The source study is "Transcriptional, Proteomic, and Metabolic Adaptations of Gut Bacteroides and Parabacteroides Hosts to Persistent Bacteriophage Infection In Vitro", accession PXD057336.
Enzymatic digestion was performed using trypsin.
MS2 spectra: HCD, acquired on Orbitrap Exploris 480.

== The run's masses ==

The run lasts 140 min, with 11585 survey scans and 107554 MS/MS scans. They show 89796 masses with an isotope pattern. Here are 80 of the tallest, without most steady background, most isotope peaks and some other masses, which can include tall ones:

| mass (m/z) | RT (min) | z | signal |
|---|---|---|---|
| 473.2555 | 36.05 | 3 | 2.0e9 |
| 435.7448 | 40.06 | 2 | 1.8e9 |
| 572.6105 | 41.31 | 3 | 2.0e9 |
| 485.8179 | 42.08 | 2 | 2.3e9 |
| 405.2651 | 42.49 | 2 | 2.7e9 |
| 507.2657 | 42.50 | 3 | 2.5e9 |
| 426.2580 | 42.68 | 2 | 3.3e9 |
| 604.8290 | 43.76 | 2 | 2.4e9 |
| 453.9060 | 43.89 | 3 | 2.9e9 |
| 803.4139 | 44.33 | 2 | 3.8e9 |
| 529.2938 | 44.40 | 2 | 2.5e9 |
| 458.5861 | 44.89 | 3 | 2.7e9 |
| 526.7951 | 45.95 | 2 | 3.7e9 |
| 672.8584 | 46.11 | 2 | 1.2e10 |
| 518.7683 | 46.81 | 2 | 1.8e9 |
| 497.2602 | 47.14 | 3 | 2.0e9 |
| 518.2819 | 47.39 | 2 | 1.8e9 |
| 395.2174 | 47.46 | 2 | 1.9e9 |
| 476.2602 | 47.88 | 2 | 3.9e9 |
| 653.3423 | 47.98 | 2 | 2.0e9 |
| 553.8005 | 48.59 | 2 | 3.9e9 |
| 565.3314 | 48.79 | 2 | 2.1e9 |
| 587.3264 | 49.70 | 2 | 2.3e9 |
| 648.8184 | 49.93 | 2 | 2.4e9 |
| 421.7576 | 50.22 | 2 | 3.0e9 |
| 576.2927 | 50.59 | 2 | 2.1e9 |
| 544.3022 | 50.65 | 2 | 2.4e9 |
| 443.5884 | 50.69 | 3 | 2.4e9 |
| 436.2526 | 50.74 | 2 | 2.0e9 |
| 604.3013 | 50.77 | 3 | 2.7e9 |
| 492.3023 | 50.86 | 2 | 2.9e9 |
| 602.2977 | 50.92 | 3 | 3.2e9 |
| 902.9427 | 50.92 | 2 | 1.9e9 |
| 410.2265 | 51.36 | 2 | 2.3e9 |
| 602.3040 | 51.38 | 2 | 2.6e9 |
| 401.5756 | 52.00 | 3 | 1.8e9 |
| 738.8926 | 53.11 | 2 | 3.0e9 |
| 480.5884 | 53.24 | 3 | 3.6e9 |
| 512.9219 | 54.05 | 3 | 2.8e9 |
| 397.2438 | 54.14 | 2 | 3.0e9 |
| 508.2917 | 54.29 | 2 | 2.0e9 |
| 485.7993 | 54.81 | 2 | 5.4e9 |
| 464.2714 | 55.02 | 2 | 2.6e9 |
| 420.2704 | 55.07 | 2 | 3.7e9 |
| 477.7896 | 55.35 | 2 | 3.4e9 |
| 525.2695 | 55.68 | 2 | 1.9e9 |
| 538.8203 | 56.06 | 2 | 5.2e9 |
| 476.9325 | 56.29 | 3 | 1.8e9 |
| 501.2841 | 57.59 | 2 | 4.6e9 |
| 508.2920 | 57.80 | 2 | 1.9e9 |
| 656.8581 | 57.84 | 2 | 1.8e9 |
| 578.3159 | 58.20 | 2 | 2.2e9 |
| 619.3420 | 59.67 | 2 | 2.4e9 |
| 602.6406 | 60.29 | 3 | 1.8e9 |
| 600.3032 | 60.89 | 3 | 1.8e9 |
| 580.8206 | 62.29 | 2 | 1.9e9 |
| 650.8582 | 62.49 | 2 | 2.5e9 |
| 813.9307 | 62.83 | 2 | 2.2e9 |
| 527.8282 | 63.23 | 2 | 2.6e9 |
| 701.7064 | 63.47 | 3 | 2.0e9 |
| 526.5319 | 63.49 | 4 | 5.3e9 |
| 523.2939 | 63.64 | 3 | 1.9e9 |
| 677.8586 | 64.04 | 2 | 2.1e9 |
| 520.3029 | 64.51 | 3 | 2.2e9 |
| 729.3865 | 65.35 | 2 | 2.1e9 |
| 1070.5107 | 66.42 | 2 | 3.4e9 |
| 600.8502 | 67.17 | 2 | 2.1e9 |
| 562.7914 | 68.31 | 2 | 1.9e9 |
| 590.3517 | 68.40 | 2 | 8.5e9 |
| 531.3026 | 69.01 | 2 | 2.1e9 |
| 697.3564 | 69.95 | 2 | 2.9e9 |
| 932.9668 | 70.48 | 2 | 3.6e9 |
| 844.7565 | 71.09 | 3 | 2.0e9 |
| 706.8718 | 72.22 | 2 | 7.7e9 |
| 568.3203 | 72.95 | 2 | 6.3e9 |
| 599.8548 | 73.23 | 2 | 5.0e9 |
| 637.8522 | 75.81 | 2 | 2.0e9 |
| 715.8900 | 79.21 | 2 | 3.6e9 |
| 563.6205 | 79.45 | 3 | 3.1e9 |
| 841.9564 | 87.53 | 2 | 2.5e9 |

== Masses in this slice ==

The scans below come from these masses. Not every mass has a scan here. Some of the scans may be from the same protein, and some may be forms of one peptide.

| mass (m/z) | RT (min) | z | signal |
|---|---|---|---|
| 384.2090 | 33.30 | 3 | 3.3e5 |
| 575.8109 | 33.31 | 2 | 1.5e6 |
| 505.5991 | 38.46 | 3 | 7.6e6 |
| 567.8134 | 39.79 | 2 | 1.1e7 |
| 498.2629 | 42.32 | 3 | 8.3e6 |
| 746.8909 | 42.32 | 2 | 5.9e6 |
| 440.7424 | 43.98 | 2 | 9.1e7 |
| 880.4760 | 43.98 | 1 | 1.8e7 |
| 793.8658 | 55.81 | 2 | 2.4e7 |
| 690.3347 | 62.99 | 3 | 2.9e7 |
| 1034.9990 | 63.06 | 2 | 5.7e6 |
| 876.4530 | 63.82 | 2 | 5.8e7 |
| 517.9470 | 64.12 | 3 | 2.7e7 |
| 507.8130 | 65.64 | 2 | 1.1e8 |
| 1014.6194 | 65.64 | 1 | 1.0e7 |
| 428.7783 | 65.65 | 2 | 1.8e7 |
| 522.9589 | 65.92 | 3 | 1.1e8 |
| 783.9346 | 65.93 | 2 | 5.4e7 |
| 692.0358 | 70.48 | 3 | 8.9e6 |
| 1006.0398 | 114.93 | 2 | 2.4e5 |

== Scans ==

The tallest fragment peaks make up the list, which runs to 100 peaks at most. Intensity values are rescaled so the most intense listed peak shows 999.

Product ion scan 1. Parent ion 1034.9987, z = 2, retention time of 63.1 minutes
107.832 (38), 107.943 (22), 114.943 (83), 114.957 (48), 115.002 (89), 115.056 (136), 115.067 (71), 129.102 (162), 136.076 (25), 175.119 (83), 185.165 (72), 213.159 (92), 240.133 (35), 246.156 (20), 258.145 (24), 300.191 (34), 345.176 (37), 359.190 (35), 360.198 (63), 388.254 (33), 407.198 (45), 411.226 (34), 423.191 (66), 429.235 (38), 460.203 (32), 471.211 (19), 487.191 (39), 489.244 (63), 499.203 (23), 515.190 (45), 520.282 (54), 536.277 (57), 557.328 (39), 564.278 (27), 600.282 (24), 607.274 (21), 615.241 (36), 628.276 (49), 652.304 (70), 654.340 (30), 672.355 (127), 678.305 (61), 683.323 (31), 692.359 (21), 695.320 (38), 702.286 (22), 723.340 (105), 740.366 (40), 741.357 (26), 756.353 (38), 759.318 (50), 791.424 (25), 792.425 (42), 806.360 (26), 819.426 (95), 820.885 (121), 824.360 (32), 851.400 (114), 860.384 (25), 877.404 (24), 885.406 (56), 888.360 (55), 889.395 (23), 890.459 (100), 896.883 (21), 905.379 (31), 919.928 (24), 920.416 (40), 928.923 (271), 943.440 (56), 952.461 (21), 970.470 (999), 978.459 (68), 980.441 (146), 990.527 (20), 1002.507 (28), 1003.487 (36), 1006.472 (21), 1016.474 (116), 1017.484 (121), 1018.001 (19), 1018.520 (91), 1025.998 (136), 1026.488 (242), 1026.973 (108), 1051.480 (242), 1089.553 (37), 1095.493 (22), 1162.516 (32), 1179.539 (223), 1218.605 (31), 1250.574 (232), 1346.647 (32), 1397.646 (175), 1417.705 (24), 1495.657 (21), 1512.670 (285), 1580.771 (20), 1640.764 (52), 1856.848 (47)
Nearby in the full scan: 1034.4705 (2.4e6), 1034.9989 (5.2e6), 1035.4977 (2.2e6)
Assignment: IVSEKDFAQAEQAYENAR
Confidence: 99%
Competing matches: none close
Peak labels: y1 175.119, y2 246.156, y3 360.198, y4 489.244, y5 652.304, y6 723.340, y7 851.400, y8 980.441, y9 1051.480, y10 1179.539, y11 1250.574, y12 1397.646, y13 1512.670, y14 1640.764, y14^2 820.885, y15^2 885.406, y16 1856.848, y16^2 928.923, y17^2 978.459, b2 213.159, b3 300.191, b4 429.235, b5 557.328, b6 672.355, b7 819.426, b8 890.459, b9 1018.520, b10 1089.553, b11 1218.605, b12 1346.647, b13 1417.705, b14 1580.771, y10-17 1162.516, y13-17 1495.657, y16-17^2 920.416, b4-18 411.226, b6-18 654.340, b10-18^2 536.277, a2 185.165, a7 791.424, a9 990.527, precursor-18^2 1025.998, precursor-17^2 1026.488, EK-18 internal 240.133, EK internal 258.145, SEK internal 345.176, SEKD internal 460.203, immonium Y 136.076

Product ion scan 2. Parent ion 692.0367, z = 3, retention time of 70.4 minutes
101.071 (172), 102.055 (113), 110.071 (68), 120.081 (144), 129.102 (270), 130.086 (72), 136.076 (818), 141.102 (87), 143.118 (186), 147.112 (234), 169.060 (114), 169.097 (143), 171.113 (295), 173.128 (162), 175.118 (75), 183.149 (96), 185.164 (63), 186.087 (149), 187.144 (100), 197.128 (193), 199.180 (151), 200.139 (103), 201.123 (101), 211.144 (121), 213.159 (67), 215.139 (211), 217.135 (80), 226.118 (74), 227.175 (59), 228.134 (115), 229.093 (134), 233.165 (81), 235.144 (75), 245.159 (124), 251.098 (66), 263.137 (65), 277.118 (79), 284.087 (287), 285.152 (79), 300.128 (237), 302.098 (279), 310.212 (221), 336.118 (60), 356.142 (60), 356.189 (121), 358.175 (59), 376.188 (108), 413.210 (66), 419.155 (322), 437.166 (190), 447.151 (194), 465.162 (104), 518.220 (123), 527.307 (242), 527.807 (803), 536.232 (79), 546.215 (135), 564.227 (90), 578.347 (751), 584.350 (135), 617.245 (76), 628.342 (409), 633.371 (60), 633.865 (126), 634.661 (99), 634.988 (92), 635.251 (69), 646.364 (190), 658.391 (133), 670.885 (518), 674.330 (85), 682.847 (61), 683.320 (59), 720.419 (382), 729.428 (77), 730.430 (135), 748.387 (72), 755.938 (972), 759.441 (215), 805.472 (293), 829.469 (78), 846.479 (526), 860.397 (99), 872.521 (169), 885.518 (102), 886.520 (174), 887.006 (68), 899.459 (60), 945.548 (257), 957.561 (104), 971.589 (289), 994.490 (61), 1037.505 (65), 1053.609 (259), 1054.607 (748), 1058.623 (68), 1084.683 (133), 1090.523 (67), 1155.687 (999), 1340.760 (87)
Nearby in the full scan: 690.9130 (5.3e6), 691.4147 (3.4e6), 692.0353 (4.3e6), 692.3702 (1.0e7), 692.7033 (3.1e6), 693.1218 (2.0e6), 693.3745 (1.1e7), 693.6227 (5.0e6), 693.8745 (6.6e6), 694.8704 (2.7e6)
Assignment: EGDYVAVGQPLVSITQNRK
Confidence: 99%
Competing matches: none close
Peak labels: y1 147.112, y5 646.364, y6 759.441, y7 846.479, y8 945.548, y9 1058.623, y10 1155.687, y10^2 578.347, y12 1340.760, y12^2 670.885, y13^2 720.419, y14^2 755.938, y15^2 805.472, y16^2 887.006, b3 302.098, b4 465.162, b5 564.227, y1-18 129.102, y1-17 130.086, y4-18 527.307, y11-18^2 633.371, y11-17^2 633.865, b2-18 169.060, b3-18 284.087, b4-18 447.151, b5-18 546.215, a1 102.055, a4 437.166, a5 536.232, VA-28 internal 143.118, VA internal 171.113, SI-28 internal 173.128, PL-28 internal 183.149, LV-28 internal 185.164, GQ internal 186.087, IT-28 internal 187.144, IT-18 internal 197.128, SI internal 201.123, PL internal 211.144, LV internal 213.159, IT internal 215.139, QP internal 226.118, AVG internal 228.134, YV-28 internal 235.144, YV internal 263.137, PLV internal 310.212, GDY internal 336.118, AVGQ internal 356.189, immonium Q 101.071, immonium Y 136.076
Likely interfering peptide: NNAIVLTPSVTVR, charge 2, m/z 692.41; its peaks: y1 175.118, b2 229.093, b3 300.128, y6 658.391, y8 872.521, y9 971.589

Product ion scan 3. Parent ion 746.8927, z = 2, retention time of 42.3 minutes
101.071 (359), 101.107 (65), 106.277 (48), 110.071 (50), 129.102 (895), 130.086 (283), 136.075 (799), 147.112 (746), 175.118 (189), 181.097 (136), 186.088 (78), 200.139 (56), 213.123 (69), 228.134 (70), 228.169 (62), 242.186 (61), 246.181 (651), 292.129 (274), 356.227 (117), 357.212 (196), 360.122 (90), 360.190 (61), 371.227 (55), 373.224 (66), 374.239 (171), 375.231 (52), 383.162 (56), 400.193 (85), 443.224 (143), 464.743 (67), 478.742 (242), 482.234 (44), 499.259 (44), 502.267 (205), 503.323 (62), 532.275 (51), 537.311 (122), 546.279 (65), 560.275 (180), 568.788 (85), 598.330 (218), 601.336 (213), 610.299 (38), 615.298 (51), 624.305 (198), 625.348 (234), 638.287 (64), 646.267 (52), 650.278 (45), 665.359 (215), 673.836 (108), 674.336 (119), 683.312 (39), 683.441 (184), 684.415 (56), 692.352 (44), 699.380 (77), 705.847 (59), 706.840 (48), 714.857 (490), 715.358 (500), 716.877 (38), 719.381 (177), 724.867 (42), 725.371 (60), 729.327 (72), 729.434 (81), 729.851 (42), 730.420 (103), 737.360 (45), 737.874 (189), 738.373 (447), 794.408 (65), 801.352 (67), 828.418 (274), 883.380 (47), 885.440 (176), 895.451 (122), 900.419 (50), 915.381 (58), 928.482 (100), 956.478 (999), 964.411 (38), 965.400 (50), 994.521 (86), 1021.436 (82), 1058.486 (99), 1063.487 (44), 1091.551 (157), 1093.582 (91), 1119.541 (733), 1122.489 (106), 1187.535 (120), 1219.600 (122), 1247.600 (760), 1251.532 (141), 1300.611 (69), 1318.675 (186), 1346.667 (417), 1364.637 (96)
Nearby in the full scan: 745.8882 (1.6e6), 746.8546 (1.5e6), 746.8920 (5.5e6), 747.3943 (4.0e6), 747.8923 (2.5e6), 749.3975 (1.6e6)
Assignment: AGDRVVTEGAYQVK
Confidence: 99%
Competing matches: none close
Peak labels: y1 147.112, y2 246.181, y3 374.239, y6 665.359, y7 794.408, y8 895.451, y9 994.521, y10 1093.582, y11^2 625.348, b4 400.193, b5 499.259, b6 598.330, b7 699.380, b8 828.418, b9 885.440, b9^2 443.224, b10 956.478, b10^2 478.742, b11 1119.541, b11^2 560.275, b12 1247.600, b12^2 624.305, b13 1346.667, b13^2 673.836, y1-18 129.102, y1-17 130.086, y2-18 228.169, y3-18 356.227, y3-17 357.212, b5-17 482.234, b12-18^2 615.298, a2 101.071, a10 928.482, a11 1091.551, a12 1219.600, a13 1318.675, precursor-17^2 738.373, QV-28 internal 200.139, QV internal 228.134, YQ internal 292.129, immonium K 101.107, immonium Y 136.075, b13^2 13C 674.336
Likely interfering peptide: KLETGYYTTNM(ox)R, charge 2, m/z 746.86; its peaks: y1 175.118, b2 242.186, b3 371.227, y5 638.287, y6 801.352, y7 964.411, y8 1021.436, y9 1122.489, y10 1251.532

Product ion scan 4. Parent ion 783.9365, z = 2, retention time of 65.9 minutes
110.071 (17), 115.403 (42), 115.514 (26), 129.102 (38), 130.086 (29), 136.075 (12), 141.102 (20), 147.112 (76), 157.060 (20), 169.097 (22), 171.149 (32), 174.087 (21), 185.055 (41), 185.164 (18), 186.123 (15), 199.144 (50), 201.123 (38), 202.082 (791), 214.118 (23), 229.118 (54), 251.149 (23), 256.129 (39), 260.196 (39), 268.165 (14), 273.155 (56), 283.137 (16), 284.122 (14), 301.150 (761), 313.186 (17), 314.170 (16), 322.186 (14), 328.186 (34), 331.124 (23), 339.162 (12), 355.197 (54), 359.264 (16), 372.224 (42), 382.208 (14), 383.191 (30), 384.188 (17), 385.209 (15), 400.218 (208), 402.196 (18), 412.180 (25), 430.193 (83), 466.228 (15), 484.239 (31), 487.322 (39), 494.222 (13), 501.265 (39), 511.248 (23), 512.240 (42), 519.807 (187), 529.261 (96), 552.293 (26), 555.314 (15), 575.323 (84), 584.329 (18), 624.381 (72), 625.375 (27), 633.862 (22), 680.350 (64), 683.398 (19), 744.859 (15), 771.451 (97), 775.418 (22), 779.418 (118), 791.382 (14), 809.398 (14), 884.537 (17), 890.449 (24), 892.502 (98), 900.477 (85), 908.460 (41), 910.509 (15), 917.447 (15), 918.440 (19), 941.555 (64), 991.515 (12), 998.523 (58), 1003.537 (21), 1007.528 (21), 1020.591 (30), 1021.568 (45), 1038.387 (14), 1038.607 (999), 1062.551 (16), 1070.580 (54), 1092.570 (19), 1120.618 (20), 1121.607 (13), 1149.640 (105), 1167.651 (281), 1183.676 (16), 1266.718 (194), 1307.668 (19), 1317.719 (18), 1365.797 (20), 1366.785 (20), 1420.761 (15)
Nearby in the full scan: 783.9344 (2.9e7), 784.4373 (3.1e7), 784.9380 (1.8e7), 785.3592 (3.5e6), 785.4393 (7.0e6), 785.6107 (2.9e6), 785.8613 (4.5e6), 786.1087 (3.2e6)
Assignment: SNVVEPGIFHQVIK
Confidence: 99%
Competing matches: none close
Peak labels: y1 147.112, y2 260.196, y3 359.264, y4 487.322, y5 624.381, y6 771.451, y7 884.537, y8 941.555, y9 1038.607, y9^2 519.807, y10 1167.651, y10^2 584.329, y11 1266.718, y11^2 633.862, y12 1365.797, y12^2 683.398, b2 202.082, b3 301.150, b4 400.218, b5 529.261, b12 1307.668, b13 1420.761, y1-18 129.102, y1-17 130.086, y10-18 1149.640, y10-18^2 575.323, b2-17 185.055, b3-18 283.137, b3-17 284.122, b4-18 382.208, b4-17 383.191, b5-18 511.248, a2 174.087, a3 273.155, a4 372.224, a5 501.265, precursor-17^2 775.418, VV-28 internal 171.149, NV-28 internal 186.123, VV internal 199.144, VE-28 internal 201.123, NV internal 214.118, VE internal 229.118, PGI internal 268.165, NVV internal 313.186, VVE internal 328.186, PGIFH internal 552.293, PGIFHQ internal 680.350, immonium H 110.071
Likely interfering peptide: LEAAIGIPEEELRK, charge 2, m/z 784.44; its peaks: b3 314.170, b4 385.209, b6 555.314, y7 900.477, y9 1070.580

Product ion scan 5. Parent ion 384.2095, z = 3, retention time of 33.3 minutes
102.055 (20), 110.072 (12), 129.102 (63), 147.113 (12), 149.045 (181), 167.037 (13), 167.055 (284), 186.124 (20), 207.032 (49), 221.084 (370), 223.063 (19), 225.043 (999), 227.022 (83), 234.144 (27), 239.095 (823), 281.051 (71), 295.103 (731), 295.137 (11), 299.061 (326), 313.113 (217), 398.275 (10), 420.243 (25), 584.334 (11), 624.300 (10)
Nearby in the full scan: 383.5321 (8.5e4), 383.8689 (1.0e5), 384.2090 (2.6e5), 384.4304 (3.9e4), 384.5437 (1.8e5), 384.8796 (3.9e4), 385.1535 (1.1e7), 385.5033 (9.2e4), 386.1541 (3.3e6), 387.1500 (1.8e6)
Assignment: GKVIEGM(ox)SVSK
Confidence: 90%
Competing matches: none close
Peak labels: y1 147.113, y2 234.144, y4 420.243, y6 624.300, b2 186.124, b4 398.275, b6 584.334, y1-18 129.102, immonium E 102.055

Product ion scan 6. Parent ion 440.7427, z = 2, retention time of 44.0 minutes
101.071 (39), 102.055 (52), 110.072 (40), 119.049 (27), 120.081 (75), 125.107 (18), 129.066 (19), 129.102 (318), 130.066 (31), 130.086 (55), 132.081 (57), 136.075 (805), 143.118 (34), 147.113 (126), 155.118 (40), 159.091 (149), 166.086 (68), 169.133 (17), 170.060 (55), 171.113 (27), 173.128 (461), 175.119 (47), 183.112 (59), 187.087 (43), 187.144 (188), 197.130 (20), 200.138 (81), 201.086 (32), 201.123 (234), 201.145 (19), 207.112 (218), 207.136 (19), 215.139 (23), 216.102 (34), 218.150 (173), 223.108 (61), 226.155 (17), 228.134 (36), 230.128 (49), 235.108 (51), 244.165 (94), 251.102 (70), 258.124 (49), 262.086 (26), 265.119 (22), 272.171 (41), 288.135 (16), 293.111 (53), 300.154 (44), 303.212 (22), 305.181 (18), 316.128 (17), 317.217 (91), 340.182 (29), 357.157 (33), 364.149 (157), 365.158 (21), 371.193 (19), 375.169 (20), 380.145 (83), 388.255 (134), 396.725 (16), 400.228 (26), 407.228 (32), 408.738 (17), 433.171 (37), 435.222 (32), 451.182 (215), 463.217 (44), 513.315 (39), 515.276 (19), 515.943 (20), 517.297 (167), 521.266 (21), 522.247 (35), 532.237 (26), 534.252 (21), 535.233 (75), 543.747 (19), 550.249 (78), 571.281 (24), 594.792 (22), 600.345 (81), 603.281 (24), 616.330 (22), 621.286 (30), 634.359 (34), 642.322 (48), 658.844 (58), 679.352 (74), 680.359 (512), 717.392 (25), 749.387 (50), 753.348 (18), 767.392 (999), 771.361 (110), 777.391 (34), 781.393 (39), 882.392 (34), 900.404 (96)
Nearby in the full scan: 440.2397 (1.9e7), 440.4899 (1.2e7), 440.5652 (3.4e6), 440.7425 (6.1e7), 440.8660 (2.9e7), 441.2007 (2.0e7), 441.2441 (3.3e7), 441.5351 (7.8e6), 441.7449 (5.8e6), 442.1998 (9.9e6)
Assignment: ISYEAVAK
Confidence: 99%
Competing matches: none close
Peak labels: y1 147.113, y2 218.150, y3 317.217, y4 388.255, y5 517.297, y6 680.359, y7 767.392, b2 201.123, y1-18 129.102, y1-17 130.086, y2-18 200.138, y7-18 749.387, b2-18 183.112, a2 173.128, AV-28 internal 143.118, AV internal 171.113, EA internal 201.086, SY-28 internal 223.108, SY internal 251.102, YE-28 internal 265.119, YE internal 293.111, EAV internal 300.154, YEA internal 364.149, EAVA internal 371.193, SYE internal 380.145, SYEA internal 451.182, YEAV internal 463.217, immonium E 102.055, immonium Y 136.075
Likely interfering peptide: YAWEEAEHASK, charge 3, m/z 440.87; its peaks: b2 235.108, y3 305.181, y5 571.281, y6 642.322, y7 771.361, y8 900.404

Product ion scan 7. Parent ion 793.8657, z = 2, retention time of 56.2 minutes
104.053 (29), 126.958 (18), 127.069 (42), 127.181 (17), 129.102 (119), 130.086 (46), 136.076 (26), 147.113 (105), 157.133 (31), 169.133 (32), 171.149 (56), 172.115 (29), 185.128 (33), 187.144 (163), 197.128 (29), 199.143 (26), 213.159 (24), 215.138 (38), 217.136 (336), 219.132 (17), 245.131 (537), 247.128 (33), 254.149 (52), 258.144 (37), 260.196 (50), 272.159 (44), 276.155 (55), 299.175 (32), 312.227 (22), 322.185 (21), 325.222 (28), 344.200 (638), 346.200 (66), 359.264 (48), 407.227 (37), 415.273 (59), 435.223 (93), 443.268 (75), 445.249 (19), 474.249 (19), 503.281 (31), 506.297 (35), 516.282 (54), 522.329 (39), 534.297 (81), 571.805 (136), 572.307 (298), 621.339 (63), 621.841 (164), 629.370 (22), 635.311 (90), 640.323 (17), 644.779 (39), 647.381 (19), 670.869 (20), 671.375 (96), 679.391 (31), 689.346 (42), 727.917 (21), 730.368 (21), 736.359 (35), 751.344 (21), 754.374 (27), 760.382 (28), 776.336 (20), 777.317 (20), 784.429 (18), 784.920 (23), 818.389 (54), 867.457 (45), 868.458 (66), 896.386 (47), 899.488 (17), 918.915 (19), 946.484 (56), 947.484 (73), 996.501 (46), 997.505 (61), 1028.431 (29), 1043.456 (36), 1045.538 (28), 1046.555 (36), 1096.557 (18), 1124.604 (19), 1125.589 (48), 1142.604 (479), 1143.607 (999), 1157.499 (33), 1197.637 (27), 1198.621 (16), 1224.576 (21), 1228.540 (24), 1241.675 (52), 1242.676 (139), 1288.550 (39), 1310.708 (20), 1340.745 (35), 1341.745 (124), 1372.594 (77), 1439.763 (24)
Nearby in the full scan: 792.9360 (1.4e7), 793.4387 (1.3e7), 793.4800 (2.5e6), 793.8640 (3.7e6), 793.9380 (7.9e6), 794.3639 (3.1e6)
Assignment: TIGSANFC(cam)TPYNNK
Confidence: 90%
Competing matches: none close
Peak labels: y1 147.113, y5 635.311, y6 736.359, y7 896.386, y8 1043.456, y9 1157.499, y10 1228.540, y12 1372.594, b2 215.138, b3 272.159, y1-18 129.102, y1-17 130.086, b2-18 197.128, b3-18 254.149, a2 187.144, immonium Y 136.076
Likely interfering peptide: MIVVPVKEGENIEK, charge 2, m/z 792.94; its peaks: b2 245.131, y2 276.155, b3 344.200, b4 443.268, y4 503.281, y6 689.346, y7 818.389, y8 946.484, y10 1142.604, y11 1241.675, y12 1340.745

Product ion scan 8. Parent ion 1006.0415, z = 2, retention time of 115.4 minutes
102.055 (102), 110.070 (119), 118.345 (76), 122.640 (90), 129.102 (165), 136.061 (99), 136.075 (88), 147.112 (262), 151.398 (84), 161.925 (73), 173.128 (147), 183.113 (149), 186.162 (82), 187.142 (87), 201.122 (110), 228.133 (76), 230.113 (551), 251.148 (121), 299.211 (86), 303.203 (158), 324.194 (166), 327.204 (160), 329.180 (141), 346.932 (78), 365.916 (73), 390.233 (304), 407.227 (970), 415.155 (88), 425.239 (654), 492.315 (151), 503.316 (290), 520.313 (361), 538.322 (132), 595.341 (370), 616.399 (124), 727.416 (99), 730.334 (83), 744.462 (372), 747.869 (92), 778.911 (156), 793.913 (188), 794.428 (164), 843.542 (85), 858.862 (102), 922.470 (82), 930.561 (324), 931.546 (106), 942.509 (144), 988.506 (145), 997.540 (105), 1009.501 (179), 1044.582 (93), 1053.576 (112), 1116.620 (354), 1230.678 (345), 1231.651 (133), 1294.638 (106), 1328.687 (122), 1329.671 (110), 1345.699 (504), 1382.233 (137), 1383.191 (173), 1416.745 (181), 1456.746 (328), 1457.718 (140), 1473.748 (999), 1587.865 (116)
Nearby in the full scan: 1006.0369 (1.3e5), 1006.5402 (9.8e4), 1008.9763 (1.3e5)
Assignment: (pyro)-QLVTLGADNGESVQILSGVK
Confidence: 99%
Competing matches: none close
Peak labels: y1 147.112, y3 303.203, y4 390.233, y5 503.316, y6 616.399, y7 744.462, y8 843.542, y9 930.561, y11 1116.620, y12 1230.678, y13 1345.699, y14 1416.745, y15 1473.748, y16^2 793.913, b3 324.194, b4 425.239, b5 538.322, b6 595.341, y1-18 129.102, y13-17 1328.687, y15-17 1456.746, b4-18 407.227, b5-18 520.313, precursor-17^2 997.540, VT-28 internal 173.128, VT-18 internal 183.113, VT internal 201.122, VQ internal 228.133, immonium E 102.055

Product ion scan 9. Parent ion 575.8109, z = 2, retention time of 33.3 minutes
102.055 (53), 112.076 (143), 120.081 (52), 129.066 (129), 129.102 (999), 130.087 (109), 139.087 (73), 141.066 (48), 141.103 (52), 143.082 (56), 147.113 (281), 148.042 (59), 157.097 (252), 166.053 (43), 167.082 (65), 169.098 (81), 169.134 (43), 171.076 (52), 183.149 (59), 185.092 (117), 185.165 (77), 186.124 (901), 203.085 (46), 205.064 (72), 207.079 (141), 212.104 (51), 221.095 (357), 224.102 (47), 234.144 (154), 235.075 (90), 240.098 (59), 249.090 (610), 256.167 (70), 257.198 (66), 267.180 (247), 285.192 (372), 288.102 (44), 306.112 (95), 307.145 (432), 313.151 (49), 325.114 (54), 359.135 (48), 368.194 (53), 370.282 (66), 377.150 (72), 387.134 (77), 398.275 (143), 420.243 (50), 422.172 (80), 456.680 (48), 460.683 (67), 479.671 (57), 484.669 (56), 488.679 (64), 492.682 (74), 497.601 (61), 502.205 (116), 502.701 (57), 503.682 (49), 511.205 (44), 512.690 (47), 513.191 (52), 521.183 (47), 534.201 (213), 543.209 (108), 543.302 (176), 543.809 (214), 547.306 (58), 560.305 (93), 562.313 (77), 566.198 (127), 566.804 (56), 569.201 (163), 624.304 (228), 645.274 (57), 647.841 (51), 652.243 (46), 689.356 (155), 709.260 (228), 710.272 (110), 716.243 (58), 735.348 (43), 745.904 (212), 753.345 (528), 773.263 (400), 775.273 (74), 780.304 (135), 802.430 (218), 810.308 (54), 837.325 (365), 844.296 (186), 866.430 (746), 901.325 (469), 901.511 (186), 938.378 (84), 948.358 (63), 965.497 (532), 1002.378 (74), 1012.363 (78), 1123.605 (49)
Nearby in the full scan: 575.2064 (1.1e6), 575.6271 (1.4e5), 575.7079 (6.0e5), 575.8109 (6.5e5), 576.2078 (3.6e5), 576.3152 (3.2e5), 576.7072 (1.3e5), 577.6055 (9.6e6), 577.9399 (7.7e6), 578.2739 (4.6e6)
The same neutral mass as scan 5, in a different charge state and at about the same time. Shared peaks include scan 5's b2, b4, y1, y2, y4 and y6.
Assignment: GKVIEGM(ox)SVSK
Confidence: 99%
Competing matches: none close
Peak labels: y1 147.113, y2 234.144, y4 420.243, y6 624.304, y7 753.345, y8 866.430, y9 965.497, y10^2 547.306, b2 186.124, b3 285.192, b4 398.275, y1-18 129.102, y1-17 130.087, y6-64 560.305, y8-64 802.430, b2-17 169.098, b3-18 267.180, a3 257.198, a4 370.282, precursor-64^2 543.809, precursor-18^2 566.804, immonium E 102.055

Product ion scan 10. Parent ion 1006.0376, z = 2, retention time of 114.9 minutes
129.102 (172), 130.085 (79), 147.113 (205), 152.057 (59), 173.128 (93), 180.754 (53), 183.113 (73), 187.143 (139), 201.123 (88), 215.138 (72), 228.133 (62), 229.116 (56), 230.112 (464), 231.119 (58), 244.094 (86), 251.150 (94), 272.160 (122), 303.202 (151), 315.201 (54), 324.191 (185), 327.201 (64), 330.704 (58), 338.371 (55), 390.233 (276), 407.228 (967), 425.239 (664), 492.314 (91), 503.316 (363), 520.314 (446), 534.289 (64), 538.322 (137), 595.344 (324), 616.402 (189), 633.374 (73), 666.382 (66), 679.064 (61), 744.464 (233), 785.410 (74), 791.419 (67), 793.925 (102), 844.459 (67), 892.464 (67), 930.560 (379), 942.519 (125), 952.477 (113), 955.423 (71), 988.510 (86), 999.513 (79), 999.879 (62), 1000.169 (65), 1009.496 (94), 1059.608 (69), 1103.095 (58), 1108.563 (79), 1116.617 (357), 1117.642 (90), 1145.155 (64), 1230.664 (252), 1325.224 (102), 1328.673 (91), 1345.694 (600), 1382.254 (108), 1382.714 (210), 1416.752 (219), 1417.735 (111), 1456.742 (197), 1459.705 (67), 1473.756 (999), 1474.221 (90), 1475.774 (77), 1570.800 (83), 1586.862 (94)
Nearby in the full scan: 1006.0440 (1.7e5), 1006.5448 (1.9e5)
The same precursor as scan 8 and at about the same time. Shared peaks include scan 8's y7, y9, y11, y12, y13, y14, y15 and y16^2.
Assignment: (pyro)-QLVTLGADNGESVQILSGVK
Confidence: 99%
Competing matches: none close
Peak labels: y1 147.113, y3 303.202, y4 390.233, y5 503.316, y6 616.402, y7 744.464, y9 930.560, y10 1059.608, y11 1116.617, y12 1230.664, y13 1345.694, y14 1416.752, y15 1473.756, y16 1586.862, y16^2 793.925, y17^2 844.459, b3 324.191, b4 425.239, b5 538.322, b6 595.344, b7 666.382, b10 952.477, y1-18 129.102, y1-17 130.085, y13-17 1328.673, y15-17 1456.742, y16-17^2 785.410, b4-18 407.228, b5-18 520.314, VT-28 internal 173.128, VT-18 internal 183.113, TL-28 internal 187.143, VT internal 201.123, TL internal 215.138, VQ internal 228.133, GAD internal 244.094, TLG internal 272.160

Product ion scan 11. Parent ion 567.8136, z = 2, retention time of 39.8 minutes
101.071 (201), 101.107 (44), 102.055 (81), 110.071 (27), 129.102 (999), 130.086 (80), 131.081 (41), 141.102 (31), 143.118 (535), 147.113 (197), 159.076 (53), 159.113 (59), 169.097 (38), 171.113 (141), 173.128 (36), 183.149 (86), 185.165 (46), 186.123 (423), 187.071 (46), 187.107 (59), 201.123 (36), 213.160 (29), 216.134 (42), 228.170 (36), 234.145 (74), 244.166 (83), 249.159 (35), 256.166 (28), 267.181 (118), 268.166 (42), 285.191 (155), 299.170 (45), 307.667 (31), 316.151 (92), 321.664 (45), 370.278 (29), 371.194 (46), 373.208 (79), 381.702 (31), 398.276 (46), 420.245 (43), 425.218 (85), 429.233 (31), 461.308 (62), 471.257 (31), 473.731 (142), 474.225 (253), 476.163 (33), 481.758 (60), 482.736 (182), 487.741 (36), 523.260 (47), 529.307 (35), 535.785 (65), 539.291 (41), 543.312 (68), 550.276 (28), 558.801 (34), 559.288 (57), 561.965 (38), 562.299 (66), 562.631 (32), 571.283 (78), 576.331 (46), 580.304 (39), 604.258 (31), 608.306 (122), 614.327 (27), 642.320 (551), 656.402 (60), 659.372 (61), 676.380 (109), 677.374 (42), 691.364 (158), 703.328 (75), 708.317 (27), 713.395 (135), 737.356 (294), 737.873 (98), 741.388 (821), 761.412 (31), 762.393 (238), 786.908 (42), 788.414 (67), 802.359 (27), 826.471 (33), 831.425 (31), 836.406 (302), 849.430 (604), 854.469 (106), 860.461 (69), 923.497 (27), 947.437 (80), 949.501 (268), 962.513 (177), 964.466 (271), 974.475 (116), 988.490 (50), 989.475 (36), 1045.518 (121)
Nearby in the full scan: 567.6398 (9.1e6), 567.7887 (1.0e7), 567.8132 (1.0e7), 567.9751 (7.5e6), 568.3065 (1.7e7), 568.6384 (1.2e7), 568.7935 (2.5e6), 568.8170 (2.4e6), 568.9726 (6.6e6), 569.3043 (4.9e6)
Against scan 5, the neutral mass is about 15.99 Da lighter. The peaks in common include scan 5's b2, b4, y1, y2 and y4. Shifted by that mass: scan 5's y6 to 608.306.
Assignment: GKVIEGMSVSK
Confidence: 99%
Competing matches: none close
Peak labels: y1 147.113, y2 234.145, y4 420.245, y6 608.306, y7 737.356, y9 949.501, b2 186.123, b3 285.191, b4 398.276, y1-18 129.102, y1-17 130.086, y2-18 216.134, b2-17 169.097, b3-18 267.181, b3-17 268.166, a4 370.278, precursor-18^2 558.801, immonium K 101.107, immonium E 102.055
Likely interfering peptide: VRGEEAVISADDSKVK, charge 3, m/z 568.30; its peaks: y4 461.308, b5 571.283, y5 576.331, b6 642.320, y6 691.364, b7 741.388, y7 762.393, y8 849.430, b8 854.469, y9 962.513

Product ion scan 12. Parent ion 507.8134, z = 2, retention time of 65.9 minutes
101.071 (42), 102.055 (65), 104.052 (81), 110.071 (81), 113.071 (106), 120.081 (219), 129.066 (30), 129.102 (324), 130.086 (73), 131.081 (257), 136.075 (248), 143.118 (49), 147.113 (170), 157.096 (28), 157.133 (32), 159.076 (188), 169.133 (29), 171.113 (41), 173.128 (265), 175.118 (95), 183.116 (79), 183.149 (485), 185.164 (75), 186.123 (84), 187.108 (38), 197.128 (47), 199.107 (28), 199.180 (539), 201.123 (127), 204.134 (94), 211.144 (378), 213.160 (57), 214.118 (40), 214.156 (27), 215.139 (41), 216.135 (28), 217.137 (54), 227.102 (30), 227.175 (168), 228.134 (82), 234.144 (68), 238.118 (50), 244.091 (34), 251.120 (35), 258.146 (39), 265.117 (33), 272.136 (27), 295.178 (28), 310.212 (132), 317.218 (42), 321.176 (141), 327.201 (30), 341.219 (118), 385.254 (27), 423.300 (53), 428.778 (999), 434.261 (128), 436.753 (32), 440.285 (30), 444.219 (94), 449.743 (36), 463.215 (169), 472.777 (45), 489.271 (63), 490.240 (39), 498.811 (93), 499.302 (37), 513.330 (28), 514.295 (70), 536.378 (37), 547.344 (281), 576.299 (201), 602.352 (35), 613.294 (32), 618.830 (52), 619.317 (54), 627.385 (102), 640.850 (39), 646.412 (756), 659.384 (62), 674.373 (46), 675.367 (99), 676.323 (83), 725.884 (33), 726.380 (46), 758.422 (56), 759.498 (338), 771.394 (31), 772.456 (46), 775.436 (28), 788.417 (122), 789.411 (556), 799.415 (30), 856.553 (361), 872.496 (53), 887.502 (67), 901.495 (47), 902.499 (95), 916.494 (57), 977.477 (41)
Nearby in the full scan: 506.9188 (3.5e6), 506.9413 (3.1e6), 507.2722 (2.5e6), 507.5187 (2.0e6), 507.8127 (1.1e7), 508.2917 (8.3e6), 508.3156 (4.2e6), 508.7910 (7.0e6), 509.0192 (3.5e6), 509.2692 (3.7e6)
Assignment: GTPLVILSSK
Confidence: 99%
Competing matches: none close
Peak labels: y1 147.113, y2 234.144, y3 321.176, y4 434.261, y5 547.344, y6 646.412, y7 759.498, y8 856.553, y8^2 428.778, b2 159.076, y1-18 129.102, y1-17 130.086, y2-18 216.135, b3-18 238.118, a2 131.081, a3 228.134, precursor-18^2 498.811, precursor-17^2 499.302, PLV internal 310.212, PLVIL internal 536.378
Likely interfering peptide: IINVLGSDGK, charge 2, m/z 508.29; its peaks: y2 204.134, b2 227.175, b3 341.219, b4 440.285, y5 463.215, y6 576.299, y7 675.367, y8 789.411, y9 902.499

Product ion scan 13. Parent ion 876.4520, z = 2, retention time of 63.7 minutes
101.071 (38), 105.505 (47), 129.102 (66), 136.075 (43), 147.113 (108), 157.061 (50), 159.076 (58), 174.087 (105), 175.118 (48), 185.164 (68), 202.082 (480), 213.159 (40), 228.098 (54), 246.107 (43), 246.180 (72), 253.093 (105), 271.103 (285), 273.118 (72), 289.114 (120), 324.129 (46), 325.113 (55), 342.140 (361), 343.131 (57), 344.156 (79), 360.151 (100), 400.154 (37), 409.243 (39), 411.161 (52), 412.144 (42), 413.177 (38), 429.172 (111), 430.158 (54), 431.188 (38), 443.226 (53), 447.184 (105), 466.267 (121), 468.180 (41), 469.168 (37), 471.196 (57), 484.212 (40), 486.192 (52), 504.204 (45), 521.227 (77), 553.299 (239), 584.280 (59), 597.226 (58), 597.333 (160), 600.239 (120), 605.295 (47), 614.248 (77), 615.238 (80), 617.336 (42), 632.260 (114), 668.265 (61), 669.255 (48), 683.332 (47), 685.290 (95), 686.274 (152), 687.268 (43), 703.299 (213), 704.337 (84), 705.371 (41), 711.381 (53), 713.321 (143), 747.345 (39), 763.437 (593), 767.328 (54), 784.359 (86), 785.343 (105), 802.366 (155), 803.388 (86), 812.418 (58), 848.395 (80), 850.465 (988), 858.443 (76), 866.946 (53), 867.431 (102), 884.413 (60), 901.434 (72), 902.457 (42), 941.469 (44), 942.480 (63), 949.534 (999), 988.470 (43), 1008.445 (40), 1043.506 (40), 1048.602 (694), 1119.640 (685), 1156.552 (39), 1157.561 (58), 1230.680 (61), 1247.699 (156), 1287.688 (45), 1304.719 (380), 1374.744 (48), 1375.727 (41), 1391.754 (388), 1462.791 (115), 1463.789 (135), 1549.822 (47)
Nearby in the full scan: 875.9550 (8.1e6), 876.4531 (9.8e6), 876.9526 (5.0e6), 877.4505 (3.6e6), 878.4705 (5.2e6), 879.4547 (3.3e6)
Assignment: NSSASGQAVVSPISGYVK selected as M+1
Confidence: 99%
Competing matches: none close
Peak labels: y1 147.113, y2 246.180, y3 409.243, y4 466.267, y5 553.299, y7 763.437, y8 850.465, y9 949.534, y10 1048.602, y11 1119.640, y12 1247.699, y13 1304.719, y14 1391.754, y15 1462.791, y16 1549.822, b2 202.082, b3 289.114, b4 360.151, b5 447.184, b6 504.204, b7 632.260, b8 703.299, b9 802.366, b10 901.434, b11 988.470, y1-18 129.102, y12-17 1230.680, y13-17 1287.688, b3-18 271.103, b4-18 342.140, b5-18 429.172, b5-17 430.158, b6-18 486.192, b7-18 614.248, b7-17 615.238, b8-18 685.290, b8-17 686.274, b9-18 784.359, b9-17 785.343, b10-17 884.413, a2 174.087, precursor-18^2 866.946, precursor-17^2 867.431, SA internal 159.076, SSA-18 internal 228.098, SSA internal 246.107, SGQ internal 273.118, ASGQ internal 344.156, immonium Q 101.071, immonium Y 136.075, y15 13C 1463.789

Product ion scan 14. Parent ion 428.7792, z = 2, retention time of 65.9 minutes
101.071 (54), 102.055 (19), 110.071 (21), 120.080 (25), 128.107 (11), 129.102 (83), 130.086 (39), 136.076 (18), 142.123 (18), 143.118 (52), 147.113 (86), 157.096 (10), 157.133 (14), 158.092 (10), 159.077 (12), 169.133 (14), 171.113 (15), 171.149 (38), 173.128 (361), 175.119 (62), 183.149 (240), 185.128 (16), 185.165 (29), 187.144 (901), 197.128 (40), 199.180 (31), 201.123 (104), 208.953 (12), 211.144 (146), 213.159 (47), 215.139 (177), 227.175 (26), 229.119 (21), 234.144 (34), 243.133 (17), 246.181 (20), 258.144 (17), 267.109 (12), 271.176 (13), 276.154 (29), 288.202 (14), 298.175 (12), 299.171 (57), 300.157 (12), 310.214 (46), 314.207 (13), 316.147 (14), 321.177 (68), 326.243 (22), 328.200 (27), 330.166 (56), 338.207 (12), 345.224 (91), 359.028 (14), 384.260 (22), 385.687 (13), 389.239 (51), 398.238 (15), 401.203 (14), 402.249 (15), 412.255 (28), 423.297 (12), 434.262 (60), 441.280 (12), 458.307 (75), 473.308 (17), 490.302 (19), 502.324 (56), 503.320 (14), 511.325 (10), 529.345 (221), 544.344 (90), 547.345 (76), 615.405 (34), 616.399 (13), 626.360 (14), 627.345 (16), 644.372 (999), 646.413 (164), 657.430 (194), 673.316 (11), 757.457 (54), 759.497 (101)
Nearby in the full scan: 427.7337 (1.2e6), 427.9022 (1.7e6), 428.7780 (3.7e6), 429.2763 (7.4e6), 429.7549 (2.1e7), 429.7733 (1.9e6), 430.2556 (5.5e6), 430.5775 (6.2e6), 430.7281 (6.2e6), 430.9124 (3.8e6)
Against scan 12, this peptide measures about 158.07 Da lighter. The two peak together, so the shorter may have broken off the longer in the ion source. The peaks in common include that scan's y1, y2, y3, y4, y5, y6 and y7.
Assignment: PLVILSSK
Confidence: 98%
Competing matches: none close
Peak labels: y1 147.113, y2 234.144, y3 321.177, y4 434.262, y5 547.345, y6 646.413, y7 759.497, b2 211.144, b3 310.214, b4 423.297, y1-18 129.102, y1-17 130.086, a2 183.149, ILS internal 314.207, LVI internal 326.243

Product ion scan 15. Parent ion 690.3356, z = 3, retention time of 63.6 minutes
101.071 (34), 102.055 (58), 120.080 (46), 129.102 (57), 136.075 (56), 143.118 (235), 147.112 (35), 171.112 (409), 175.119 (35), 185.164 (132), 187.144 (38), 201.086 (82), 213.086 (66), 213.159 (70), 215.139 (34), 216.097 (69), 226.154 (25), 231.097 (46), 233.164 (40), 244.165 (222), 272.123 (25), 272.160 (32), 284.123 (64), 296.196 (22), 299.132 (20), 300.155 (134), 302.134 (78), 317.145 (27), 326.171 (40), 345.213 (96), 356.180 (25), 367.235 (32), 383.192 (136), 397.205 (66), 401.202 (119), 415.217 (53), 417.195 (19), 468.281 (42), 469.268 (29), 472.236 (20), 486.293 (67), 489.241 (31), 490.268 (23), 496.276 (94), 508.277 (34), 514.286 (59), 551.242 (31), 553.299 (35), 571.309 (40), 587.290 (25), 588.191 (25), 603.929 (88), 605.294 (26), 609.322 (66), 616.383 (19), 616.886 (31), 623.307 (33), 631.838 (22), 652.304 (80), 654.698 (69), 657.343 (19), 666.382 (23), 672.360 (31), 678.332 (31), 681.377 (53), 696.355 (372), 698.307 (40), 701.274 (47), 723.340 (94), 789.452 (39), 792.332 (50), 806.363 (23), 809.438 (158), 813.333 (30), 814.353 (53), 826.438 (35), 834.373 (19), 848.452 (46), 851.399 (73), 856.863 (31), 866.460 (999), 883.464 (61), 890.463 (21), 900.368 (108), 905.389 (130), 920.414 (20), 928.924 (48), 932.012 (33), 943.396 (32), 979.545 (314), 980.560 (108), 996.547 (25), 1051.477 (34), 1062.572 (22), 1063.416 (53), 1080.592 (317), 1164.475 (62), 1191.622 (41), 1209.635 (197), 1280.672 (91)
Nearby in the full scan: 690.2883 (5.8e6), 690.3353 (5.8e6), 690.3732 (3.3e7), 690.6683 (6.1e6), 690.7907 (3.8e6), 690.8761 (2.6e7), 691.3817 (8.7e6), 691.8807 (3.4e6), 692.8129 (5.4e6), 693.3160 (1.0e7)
Same neutral mass as scan 1, at another charge. Recurring here: that scan's b8, y1, y4, y5, y6, y7, y9 and y16^2.
Assignment: IVSEKDFAQAEQAYENAR
Confidence: 90%
Competing matches: none close
Peak labels: y1 175.119, y4 489.241, y5 652.304, y6 723.340, y7 851.399, y9 1051.477, y16^2 928.924, b2 213.159, b6 672.360, b8 890.463, y7-17 834.373, y7-18^2 417.195, y16-17^2 920.414, a2 185.164, immonium Q 101.071, immonium E 102.055, immonium F 120.080, immonium Y 136.075
Likely interfering peptide: VAETLGISTYTPK, charge 2, m/z 690.37; its peaks: y1 147.112, b2 171.112, y2 244.165, b3 300.155, y3 345.213, b4 401.202, y4 508.277, b5 514.286, b6 571.309, y5 609.322, y6 696.355, y7 809.438, y8 866.460, y9 979.545, y10 1080.592, y11 1209.635, y12 1280.672

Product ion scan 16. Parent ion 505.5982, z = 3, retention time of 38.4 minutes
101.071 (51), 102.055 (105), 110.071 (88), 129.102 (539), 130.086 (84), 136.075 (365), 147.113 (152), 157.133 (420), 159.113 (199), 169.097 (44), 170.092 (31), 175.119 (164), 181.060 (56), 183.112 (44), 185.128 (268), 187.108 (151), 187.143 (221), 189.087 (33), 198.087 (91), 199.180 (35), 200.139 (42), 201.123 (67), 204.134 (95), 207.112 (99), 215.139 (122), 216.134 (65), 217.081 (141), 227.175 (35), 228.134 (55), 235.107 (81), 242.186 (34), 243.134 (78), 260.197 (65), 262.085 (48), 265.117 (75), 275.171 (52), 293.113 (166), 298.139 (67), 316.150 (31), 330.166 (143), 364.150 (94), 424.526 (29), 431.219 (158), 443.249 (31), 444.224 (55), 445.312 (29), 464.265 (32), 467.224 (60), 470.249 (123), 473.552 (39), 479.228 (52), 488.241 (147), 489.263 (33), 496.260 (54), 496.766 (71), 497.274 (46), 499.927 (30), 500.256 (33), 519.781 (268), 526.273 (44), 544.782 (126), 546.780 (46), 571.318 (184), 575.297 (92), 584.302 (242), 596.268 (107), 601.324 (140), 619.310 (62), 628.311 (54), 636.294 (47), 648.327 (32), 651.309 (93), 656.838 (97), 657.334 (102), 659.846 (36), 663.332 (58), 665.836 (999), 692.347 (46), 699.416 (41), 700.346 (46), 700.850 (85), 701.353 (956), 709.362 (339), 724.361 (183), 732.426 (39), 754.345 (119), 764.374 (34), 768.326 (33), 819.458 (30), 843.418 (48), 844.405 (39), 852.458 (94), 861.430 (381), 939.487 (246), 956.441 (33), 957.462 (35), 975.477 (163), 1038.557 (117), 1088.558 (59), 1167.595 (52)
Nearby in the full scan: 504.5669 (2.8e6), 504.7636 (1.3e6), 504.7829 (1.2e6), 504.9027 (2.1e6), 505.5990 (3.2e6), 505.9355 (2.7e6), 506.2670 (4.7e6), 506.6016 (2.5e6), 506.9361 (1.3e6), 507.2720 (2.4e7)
Assignment: IAYEVSKKEYER
Confidence: 99%
Competing matches: none close
Peak labels: y1 175.119, y3 467.224, y4 596.268, y5 724.361, y6 852.458, y7 939.487, y7^2 470.249, y8 1038.557, y8^2 519.781, y9 1167.595, y9^2 584.302, y10^2 665.836, y10^3 444.224, y11^2 701.353, b2 185.128, b6 663.332, y9-18^2 575.297, y11-18^2 692.347, a2 157.133, precursor-17^3 499.927, AY-28 internal 207.112, SK internal 216.134, AY internal 235.107, YE-28 internal 265.117, YE internal 293.113, AYE internal 364.150, immonium E 102.055, immonium Y 136.075
Likely interfering peptide: VSELLNPTHNHAGK, charge 3, m/z 506.27; its peaks: y1 147.113, b2 187.108, y2 204.134, y3 275.171, b3 316.150, y5 526.273, y7 764.374, y8 861.430, y9 975.477, y10 1088.558

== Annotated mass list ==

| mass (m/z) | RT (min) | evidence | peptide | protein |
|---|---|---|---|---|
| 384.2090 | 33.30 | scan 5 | GKVIEGM(ox)SVSK | Efflux RND transporter periplasmic adaptor subunit (A0A412YDB7) |
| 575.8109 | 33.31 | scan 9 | GKVIEGM(ox)SVSK | Efflux RND transporter periplasmic adaptor subunit (A0A412YDB7) |
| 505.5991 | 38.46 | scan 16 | IAYEVSKKEYER | Efflux RND transporter periplasmic adaptor subunit (A0A412YDB7) |
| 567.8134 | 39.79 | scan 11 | GKVIEGMSVSK | Efflux RND transporter periplasmic adaptor subunit (A0A412YDB7) |
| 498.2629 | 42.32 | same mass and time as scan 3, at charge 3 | AGDRVVTEGAYQVK | Efflux RND transporter periplasmic adaptor subunit (A0A412YDB7) |
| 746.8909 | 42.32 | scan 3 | AGDRVVTEGAYQVK | Efflux RND transporter periplasmic adaptor subunit (A0A412YDB7) |
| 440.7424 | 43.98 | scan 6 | ISYEAVAK | Efflux RND transporter periplasmic adaptor subunit (A0A412YDB7) |
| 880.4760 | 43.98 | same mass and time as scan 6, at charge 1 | ISYEAVAK | Efflux RND transporter periplasmic adaptor subunit (A0A412YDB7) |
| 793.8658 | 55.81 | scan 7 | TIGSANFC(cam)TPYNNK | Efflux RND transporter periplasmic adaptor subunit (A0A412YDB7) |
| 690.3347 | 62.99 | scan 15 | IVSEKDFAQAEQAYENAR | Efflux RND transporter periplasmic adaptor subunit (A0A412YDB7) |
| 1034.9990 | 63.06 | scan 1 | IVSEKDFAQAEQAYENAR | Efflux RND transporter periplasmic adaptor subunit (A0A412YDB7) |
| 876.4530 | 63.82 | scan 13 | NSSASGQAVVSPISGYVK selected as M+1 | Efflux RND transporter periplasmic adaptor subunit (A0A412YDB7) |
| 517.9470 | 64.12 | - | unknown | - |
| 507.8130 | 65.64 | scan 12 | GTPLVILSSK | Efflux RND transporter periplasmic adaptor subunit (A0A412YDB7) |
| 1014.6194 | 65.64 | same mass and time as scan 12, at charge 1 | GTPLVILSSK | Efflux RND transporter periplasmic adaptor subunit (A0A412YDB7) |
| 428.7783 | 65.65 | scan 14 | PLVILSSK | Efflux RND transporter periplasmic adaptor subunit (A0A412YDB7) |
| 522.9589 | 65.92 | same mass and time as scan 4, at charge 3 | SNVVEPGIFHQVIK | Efflux RND transporter periplasmic adaptor subunit (A0A412YDB7) |
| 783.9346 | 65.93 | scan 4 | SNVVEPGIFHQVIK | Efflux RND transporter periplasmic adaptor subunit (A0A412YDB7) |
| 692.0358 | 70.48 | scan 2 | EGDYVAVGQPLVSITQNRK | Efflux RND transporter periplasmic adaptor subunit (A0A412YDB7) |
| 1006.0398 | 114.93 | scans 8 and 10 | (pyro)-QLVTLGADNGESVQILSGVK | Efflux RND transporter periplasmic adaptor subunit (A0A412YDB7) |

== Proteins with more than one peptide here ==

- Scans 1, 2, 3, 4, 5, 6, 7, 8, 9, 10, 11, 12, 13, 14, 15 and 16: 12 peptides of Efflux RND transporter periplasmic adaptor subunit (DWW10_07390, A0A412YDB7, Bacteroides intestinalis). These scans cover residues 90-103, 130-150, 163-174, 183-226, 232-250, 267-280 and 365-398 of its 413 residues.